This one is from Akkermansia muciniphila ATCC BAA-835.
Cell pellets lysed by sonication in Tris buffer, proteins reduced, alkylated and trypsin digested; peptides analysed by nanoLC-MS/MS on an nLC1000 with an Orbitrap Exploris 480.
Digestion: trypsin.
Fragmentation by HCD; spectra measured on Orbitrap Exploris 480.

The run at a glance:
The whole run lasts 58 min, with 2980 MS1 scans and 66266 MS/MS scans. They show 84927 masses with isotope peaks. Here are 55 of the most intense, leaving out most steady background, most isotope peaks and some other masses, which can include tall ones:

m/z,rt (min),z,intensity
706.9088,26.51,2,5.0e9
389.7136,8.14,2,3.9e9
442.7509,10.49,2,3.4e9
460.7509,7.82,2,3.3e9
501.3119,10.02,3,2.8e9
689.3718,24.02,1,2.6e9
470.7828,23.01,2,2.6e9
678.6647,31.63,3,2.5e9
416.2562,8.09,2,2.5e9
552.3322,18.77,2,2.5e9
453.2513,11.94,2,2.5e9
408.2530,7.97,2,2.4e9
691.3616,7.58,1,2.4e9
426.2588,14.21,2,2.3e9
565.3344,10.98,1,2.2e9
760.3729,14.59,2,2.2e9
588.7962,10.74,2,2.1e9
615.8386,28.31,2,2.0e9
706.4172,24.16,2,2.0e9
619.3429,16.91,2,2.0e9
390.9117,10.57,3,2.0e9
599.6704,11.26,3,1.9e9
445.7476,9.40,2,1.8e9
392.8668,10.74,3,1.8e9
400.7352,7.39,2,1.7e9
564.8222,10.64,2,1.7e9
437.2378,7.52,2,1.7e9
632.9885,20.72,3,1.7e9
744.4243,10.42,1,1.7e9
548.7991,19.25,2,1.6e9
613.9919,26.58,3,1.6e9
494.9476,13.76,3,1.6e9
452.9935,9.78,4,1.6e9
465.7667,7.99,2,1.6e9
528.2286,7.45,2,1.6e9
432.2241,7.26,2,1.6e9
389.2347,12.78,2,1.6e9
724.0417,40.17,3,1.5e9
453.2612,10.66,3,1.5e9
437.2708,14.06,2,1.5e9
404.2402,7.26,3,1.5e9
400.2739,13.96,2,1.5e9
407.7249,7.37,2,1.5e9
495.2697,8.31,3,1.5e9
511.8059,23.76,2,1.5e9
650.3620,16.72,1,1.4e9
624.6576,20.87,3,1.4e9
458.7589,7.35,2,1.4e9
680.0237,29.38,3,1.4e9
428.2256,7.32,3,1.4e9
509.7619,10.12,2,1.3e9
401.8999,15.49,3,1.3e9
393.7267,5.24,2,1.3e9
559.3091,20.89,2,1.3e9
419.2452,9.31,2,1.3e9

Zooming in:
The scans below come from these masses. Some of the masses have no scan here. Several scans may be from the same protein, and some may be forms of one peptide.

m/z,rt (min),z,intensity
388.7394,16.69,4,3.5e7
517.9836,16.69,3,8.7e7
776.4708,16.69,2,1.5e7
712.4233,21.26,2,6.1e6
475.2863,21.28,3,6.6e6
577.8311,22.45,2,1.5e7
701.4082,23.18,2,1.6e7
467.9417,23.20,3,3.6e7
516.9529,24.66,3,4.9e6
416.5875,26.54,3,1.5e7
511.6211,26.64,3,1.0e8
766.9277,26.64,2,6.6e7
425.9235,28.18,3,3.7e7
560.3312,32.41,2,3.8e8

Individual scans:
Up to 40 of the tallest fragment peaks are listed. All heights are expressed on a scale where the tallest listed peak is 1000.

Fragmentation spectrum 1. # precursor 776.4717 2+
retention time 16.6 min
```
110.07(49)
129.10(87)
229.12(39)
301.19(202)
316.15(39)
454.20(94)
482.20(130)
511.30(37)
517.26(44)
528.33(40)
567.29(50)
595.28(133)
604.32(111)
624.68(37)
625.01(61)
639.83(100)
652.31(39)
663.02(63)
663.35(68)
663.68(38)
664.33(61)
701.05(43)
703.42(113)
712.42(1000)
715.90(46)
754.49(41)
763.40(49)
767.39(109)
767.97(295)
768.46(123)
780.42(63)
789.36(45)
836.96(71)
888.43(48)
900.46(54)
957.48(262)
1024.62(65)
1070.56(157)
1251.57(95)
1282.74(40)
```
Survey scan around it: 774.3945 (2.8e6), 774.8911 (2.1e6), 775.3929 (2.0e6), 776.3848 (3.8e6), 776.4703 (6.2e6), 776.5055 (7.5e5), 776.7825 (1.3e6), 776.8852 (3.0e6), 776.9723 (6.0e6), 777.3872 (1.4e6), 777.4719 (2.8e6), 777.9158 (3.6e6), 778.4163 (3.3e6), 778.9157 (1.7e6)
Peak annotations: y4 = 528.33; y6 = 754.49; y11 = 1282.74; b9 = 1024.62; b12^2+ = 703.42; y1-H2O = 129.10; y4-NH3 = 511.30; b7-H2O = 780.42; prec-NH3^2+ = 767.97
Potential peptides:
1. LRTGQEIILPQRK (prob. 90%)

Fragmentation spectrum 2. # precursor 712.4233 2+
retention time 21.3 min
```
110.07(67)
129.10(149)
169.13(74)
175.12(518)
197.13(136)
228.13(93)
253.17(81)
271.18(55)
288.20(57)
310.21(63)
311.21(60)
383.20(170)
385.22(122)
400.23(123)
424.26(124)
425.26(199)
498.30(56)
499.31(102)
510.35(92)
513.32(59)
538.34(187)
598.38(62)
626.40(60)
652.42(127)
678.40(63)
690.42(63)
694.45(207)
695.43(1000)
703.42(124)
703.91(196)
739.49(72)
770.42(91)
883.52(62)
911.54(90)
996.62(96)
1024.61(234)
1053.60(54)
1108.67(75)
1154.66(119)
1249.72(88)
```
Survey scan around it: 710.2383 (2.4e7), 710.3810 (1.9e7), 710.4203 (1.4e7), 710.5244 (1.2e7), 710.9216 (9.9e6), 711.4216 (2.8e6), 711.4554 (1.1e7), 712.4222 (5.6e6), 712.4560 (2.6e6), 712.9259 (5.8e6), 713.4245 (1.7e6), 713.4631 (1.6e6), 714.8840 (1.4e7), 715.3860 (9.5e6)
Relative to scan 1, this peptide measures about 128.10 Da lighter. The peaks in common include scan 1's b9. Moved by the same mass: that scan's y4 to 400.23 (y3 here), y6 to 626.40 (y5 here), y11 to 1154.66 (y10 here).
Peak annotations: y1 = 175.12; y3 = 400.23; y4 = 513.32; y5 = 626.40; y6 = 739.49; y9 = 1053.60; y10 = 1154.66; b8 = 911.54; b9 = 1024.61; b11 = 1249.72; y3-NH3 = 383.20; b2-NH3 = 253.17; prec-H2O^2+ = 703.42; prec-NH3^2+ = 703.91
Potential peptides:
1. LRTGQEIILPQR (prob. 99%)

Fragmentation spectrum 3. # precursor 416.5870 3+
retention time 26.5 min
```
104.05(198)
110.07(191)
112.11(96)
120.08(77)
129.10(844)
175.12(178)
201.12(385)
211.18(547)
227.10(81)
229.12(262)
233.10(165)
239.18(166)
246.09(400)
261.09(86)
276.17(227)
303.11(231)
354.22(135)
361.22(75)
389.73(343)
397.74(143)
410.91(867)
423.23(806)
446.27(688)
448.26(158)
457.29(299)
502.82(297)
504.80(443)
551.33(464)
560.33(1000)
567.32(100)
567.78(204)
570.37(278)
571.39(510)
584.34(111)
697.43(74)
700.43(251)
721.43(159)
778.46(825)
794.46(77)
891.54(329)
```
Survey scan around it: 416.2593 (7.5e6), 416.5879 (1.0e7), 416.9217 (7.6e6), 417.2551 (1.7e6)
Peak annotations: y1 = 175.12; y2 = 276.17; y3 = 423.23; y4 = 551.33; y6 = 721.43; y6^2+ = 361.22; y7 = 778.46; y7^2+ = 389.73; y8 = 891.54; y8^2+ = 446.27; y9^2+ = 502.82; y10^2+ = 560.33; b6 = 584.34; b7 = 697.43; b2-NH3 = 227.10; prec-NH3^3+ = 410.91; int. DL-CO = 201.12; int. DL = 229.12; imm. F = 120.08
Potential peptides:
1. KDLLGGLKFTR (prob. 99%)

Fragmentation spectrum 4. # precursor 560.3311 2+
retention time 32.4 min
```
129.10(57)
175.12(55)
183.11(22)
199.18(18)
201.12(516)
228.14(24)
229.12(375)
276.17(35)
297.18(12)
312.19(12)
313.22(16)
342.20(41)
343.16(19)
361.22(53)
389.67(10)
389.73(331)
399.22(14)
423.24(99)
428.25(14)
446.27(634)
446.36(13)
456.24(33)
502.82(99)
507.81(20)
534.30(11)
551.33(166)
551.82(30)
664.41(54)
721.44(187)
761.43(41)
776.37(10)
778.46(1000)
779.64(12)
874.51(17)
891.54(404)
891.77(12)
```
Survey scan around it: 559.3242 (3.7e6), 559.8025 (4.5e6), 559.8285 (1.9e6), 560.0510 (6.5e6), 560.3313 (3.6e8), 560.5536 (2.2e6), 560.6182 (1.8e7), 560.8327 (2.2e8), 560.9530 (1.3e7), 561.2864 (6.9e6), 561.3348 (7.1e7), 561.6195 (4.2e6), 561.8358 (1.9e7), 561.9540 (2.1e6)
Relative to scan 3, this peptide measures about 128.09 Da lighter. Shared peaks include that scan's y4, y6, y6^2+, y7, y7^2+, y8, y8^2+ and y9^2+. Moved by the same mass: that scan's b6 to 456.24 (b5 here).
Peak annotations: y1 = 175.12; y2 = 276.17; y3 = 423.24; y4 = 551.33; y5 = 664.41; y6 = 721.44; y6^2+ = 361.22; y7 = 778.46; y7^2+ = 389.73; y8 = 891.54; y8^2+ = 446.27; y9^2+ = 502.82; b2 = 229.12; b3 = 342.20; b4 = 399.22; b5 = 456.24; y4-NH3 = 534.30; y7-NH3 = 761.43; a2 = 201.12; a5 = 428.25; int. LGG = 228.14
Potential peptides:
1. DLLGGLKFTR (prob. 99%)

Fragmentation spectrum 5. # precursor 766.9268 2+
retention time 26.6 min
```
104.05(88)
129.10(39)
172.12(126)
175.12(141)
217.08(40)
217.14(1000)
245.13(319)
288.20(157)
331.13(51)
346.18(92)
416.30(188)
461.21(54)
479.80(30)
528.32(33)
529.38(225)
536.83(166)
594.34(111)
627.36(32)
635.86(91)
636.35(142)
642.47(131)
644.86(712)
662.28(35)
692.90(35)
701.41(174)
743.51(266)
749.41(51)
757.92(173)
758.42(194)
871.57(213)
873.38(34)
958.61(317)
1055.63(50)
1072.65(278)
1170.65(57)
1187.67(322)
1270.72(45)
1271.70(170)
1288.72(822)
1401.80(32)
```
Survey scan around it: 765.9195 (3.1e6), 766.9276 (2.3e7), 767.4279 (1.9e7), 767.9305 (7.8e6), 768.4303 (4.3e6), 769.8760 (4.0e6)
Peak annotations: y1 = 175.12; y2 = 288.20; y3 = 416.30; y4 = 529.38; y5 = 642.47; y6 = 743.51; y7 = 871.57; y8 = 958.61; y8^2+ = 479.80; y9 = 1072.65; y9^2+ = 536.83; y10 = 1187.67; y10^2+ = 594.34; y11 = 1288.72; y11^2+ = 644.86; y12 = 1401.80; y12^2+ = 701.41; b2 = 245.13; b3 = 346.18; b4 = 461.21; b6 = 662.28; y9-NH3 = 1055.63; y9-NH3^2+ = 528.32; y10-NH3 = 1170.65; y11-H2O = 1270.72; y11-NH3 = 1271.70; y11-H2O^2+ = 635.86; y11-NH3^2+ = 636.35; y12-NH3^2+ = 692.90; b8-H2O = 873.38; a2 = 217.14; prec-H2O^2+ = 757.92; prec-NH3^2+ = 758.42; int. TD = 217.08; int. TDN = 331.13; imm. M = 104.05
Potential peptides:
1. MITDNSQTILKLR (prob. 99%)

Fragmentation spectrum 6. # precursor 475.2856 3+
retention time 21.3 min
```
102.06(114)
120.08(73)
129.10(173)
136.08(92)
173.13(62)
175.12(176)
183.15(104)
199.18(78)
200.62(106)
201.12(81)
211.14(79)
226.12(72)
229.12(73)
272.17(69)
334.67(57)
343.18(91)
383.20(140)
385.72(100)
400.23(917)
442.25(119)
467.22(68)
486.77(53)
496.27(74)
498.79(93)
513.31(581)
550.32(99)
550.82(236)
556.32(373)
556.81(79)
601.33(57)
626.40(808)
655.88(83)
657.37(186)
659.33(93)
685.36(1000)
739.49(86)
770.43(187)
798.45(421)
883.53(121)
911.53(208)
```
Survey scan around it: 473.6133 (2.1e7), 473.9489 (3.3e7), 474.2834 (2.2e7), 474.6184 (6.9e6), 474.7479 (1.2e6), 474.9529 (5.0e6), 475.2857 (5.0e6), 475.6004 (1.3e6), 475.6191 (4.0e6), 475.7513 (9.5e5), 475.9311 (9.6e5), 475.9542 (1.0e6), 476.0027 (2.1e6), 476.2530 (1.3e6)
The same neutral mass as scan 2, in a different charge state and at about the same time. Recurring here: that scan's b8, y1, y3, y4, y5 and y6.
Peak annotations: y1 = 175.12; y3 = 400.23; y3^2+ = 200.62; y4 = 513.31; y5 = 626.40; y6 = 739.49; y8^2+ = 498.79; y11^2+ = 655.88; b5 = 556.32; b6 = 685.36; b6^2+ = 343.18; b7 = 798.45; b8 = 911.53; y3-NH3 = 383.20; b6-NH3^2+ = 334.67; a6 = 657.37; int. LP-CO = 183.15; int. LP = 211.14; int. PQ = 226.12; imm. E = 102.06
Potential peptides:
1. LRTGQEIILPQR (prob. 99%)

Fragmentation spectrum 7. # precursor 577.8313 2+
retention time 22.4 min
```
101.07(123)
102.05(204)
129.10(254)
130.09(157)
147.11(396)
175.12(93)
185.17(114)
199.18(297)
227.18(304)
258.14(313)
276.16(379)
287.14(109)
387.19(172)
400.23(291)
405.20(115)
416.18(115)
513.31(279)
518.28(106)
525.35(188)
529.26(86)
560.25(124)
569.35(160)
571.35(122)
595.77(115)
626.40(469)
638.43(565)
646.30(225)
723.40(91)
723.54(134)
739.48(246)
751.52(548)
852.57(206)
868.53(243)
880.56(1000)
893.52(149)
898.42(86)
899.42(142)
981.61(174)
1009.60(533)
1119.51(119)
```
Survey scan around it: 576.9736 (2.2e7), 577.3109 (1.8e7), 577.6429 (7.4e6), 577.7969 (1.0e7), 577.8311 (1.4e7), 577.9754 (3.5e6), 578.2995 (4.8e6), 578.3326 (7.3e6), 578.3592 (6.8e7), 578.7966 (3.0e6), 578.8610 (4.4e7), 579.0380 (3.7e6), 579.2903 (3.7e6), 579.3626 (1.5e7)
Compared with scan 2, the neutral mass is about 269.18 Da lighter. The peaks in common include that scan's y1, y3, y4, y5 and y6.
Peak annotations: y1 = 175.12; y3 = 400.23; y4 = 513.31; y5 = 626.40; y6 = 739.48; y7 = 868.53; b3 = 287.14; b4 = 416.18; b5 = 529.26; imm. Q = 101.07; imm. E = 102.05
Potential peptides:
1. TGQEIILPQR (prob. 99%)
Probably mixed in: ARVVVLLEEK (2+), giving y1 = 147.11; y2 = 276.16; y3 = 405.20; b5 = 525.35; b6 = 638.43; b7 = 751.52; b8 = 880.56; b9 = 1009.60

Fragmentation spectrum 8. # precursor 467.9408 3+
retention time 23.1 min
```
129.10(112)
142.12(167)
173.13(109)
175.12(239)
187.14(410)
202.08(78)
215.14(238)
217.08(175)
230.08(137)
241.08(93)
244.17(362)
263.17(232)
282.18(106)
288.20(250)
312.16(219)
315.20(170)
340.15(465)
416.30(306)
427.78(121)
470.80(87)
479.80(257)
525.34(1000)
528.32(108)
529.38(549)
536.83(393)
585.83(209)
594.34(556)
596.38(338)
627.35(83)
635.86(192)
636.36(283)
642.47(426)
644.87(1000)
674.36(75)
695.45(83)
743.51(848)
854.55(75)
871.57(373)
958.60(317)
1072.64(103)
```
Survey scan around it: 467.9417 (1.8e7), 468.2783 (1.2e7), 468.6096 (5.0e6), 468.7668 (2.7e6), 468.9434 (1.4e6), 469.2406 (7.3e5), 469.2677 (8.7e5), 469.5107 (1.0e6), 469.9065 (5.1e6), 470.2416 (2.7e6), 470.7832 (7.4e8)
Relative to scan 5, the neutral mass is about 131.04 Da lighter. The peaks in common include scan 5's y6, y7, y8, y8^2+, y9, y9^2+, y10^2+ and y11^2+. Moved by the same mass: that scan's b3 to 215.14 (b2 here).
Peak annotations: y1 = 175.12; y2 = 288.20; y3 = 416.30; y4 = 529.38; y5 = 642.47; y6 = 743.51; y7 = 871.57; y8 = 958.60; y8^2+ = 479.80; y9 = 1072.64; y9^2+ = 536.83; y10^2+ = 594.34; y11^2+ = 644.87; b2 = 215.14; y7-NH3 = 854.55; y7-NH3^2+ = 427.78; y8-H2O^2+ = 470.80; y9-NH3^2+ = 528.32; y10-NH3^2+ = 585.83; y11-H2O^2+ = 635.86; y11-NH3^2+ = 636.36; b3-H2O = 312.16; a2 = 187.14; int. NS = 202.08; int. TD = 217.08; int. DN = 230.08
Potential peptides:
1. ITDNSQTILKLR (prob. 95%)

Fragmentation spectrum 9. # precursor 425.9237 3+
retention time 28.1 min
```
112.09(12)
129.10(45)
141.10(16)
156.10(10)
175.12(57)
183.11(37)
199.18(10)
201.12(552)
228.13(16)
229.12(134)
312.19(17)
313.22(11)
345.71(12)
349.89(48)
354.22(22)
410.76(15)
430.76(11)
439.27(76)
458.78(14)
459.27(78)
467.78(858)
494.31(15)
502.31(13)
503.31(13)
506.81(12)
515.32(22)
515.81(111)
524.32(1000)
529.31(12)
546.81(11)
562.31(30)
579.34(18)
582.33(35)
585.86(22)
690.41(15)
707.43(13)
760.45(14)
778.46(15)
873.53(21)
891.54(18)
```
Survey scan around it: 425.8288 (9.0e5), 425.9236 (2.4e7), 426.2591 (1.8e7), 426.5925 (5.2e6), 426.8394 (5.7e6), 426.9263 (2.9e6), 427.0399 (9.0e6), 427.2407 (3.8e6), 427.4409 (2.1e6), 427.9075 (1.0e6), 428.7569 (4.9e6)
Relative to scan 4, this peptide measures about 156.10 Da heavier. Shared peaks include scan 4's b2 and y1. Shifted by that mass, divided by the ion's charge: scan 4's y3 to 579.34 (y4 here), y4 to 707.43 (y5 here), y6^2+ to 439.27 (y7^2+ here), y7^2+ to 467.78 (y8^2+ here), y8^2+ to 524.32 (y9^2+ here).
Peak annotations: y1 = 175.12; y4 = 579.34; y5 = 707.43; y5^2+ = 354.22; y6^2+ = 410.76; y7^2+ = 439.27; y8^2+ = 467.78; y8^3+ = 312.19; y9^2+ = 524.32; y9^3+ = 349.89; b2 = 229.12; y4-NH3 = 562.31; y5-NH3 = 690.41; y5-NH3^2+ = 345.71; y7-NH3^2+ = 430.76; y8-H2O^2+ = 458.78; y8-NH3^2+ = 459.27; y9-H2O^2+ = 515.32; y9-NH3^2+ = 515.81; a2 = 201.12; int. LGG = 228.13; imm. R-NH3 = 112.09
Potential peptides:
1. DLLGGLKFTRR (prob. 99%)

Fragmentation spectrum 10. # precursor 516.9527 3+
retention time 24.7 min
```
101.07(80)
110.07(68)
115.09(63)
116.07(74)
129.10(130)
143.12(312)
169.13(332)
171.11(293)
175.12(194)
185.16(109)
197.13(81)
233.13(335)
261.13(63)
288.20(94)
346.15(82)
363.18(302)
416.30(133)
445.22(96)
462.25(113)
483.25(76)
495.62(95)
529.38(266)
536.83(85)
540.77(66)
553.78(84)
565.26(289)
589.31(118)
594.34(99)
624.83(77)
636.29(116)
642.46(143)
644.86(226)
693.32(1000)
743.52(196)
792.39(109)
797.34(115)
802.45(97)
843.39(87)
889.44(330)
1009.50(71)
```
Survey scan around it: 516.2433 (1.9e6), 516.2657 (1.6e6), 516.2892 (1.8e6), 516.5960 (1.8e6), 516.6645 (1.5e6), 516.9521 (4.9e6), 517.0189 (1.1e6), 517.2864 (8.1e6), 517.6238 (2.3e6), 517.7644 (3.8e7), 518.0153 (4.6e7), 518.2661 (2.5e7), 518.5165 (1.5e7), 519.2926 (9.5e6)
Against scan 5, this peptide measures about 16.00 Da heavier. Shared peaks include that scan's y2, y3, y4, y5, y6, y9^2+, y10^2+ and y11^2+. Shifted by that mass: scan 5's b2 to 261.13.
Peak annotations: y1 = 175.12; y2 = 288.20; y3 = 416.30; y4 = 529.38; y5 = 642.46; y6 = 743.52; y9^2+ = 536.83; y10^2+ = 594.34; y11^2+ = 644.86; b2 = 261.13; b2-CH4SO = 197.13; b8-CH4SO = 843.39; a2 = 233.13; imm. Q = 101.07
Potential peptides:
1. M(ox)ITDNSQTILKLR (prob. 99%)
Probably mixed in: VAVISHDDKVDPVGACVGMR (4+), giving b2 = 171.11; y3 = 363.18; y4 = 462.25; y5 = 565.26; y7 = 693.32; y8 = 792.39; y9 = 889.44

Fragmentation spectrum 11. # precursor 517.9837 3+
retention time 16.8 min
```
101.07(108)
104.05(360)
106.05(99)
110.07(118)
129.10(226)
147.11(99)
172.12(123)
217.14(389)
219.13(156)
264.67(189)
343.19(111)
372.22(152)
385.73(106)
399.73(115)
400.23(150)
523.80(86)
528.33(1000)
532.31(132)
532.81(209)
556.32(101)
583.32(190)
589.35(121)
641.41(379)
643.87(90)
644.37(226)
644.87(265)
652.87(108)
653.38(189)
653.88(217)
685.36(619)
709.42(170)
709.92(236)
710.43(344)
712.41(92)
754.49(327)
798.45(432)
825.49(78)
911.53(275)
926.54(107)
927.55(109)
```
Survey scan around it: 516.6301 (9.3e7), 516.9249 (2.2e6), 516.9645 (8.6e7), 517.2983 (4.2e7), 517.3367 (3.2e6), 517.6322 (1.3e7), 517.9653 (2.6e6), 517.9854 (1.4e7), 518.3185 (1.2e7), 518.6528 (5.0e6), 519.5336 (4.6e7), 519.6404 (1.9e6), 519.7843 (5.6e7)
Relative to scan 6, the neutral mass is about 128.09 Da heavier. The peaks in common include that scan's b5, b6, b6^2+, b7 and b8. Shifted by that mass, divided by the ion's charge: that scan's y3 to 528.33 (y4 here), y3^2+ to 264.67 (y4^2+ here), y4 to 641.41 (y5 here), y5 to 754.49 (y6 here).
Peak annotations: y1 = 147.11; y4 = 528.33; y4^2+ = 264.67; y5 = 641.41; y6 = 754.49; b5 = 556.32; b6 = 685.36; b6^2+ = 343.19; b7 = 798.45; b7^2+ = 399.73; b8 = 911.53; y1-H2O = 129.10; imm. Q = 101.07
Potential peptides:
1. LRTGQEIILPQRK (prob. 99%)

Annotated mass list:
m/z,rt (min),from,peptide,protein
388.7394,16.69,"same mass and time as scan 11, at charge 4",LRTGQEIILPQRK,Vitamin B12-dependent ribonucleotide reductase (B2UNR7)
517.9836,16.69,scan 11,LRTGQEIILPQRK,Vitamin B12-dependent ribonucleotide reductase (B2UNR7)
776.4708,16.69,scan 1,LRTGQEIILPQRK,Vitamin B12-dependent ribonucleotide reductase (B2UNR7)
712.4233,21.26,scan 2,LRTGQEIILPQR,Vitamin B12-dependent ribonucleotide reductase (B2UNR7)
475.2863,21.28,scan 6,LRTGQEIILPQR,Vitamin B12-dependent ribonucleotide reductase (B2UNR7)
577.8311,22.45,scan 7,TGQEIILPQR,Vitamin B12-dependent ribonucleotide reductase (B2UNR7)
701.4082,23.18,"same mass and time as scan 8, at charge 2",ITDNSQTILKLR,Vitamin B12-dependent ribonucleotide reductase (B2UNR7)
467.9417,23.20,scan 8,ITDNSQTILKLR,Vitamin B12-dependent ribonucleotide reductase (B2UNR7)
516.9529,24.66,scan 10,M(ox)ITDNSQTILKLR,Vitamin B12-dependent ribonucleotide reductase (B2UNR7)
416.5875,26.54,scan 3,KDLLGGLKFTR,Vitamin B12-dependent ribonucleotide reductase (B2UNR7)
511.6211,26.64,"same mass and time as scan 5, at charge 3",MITDNSQTILKLR,Vitamin B12-dependent ribonucleotide reductase (B2UNR7)
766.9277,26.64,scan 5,MITDNSQTILKLR,Vitamin B12-dependent ribonucleotide reductase (B2UNR7)
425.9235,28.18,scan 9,DLLGGLKFTRR,Vitamin B12-dependent ribonucleotide reductase (B2UNR7)
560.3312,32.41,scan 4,DLLGGLKFTR,Vitamin B12-dependent ribonucleotide reductase (B2UNR7)

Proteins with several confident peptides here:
- Scans 1, 2, 3, 4, 5, 6, 7, 8, 9, 10 and 11: 8 peptides of Vitamin B12-dependent ribonucleotide reductase (Amuc_1970, B2UNR7). These scans cover residues 1-35 of its 1180 residues.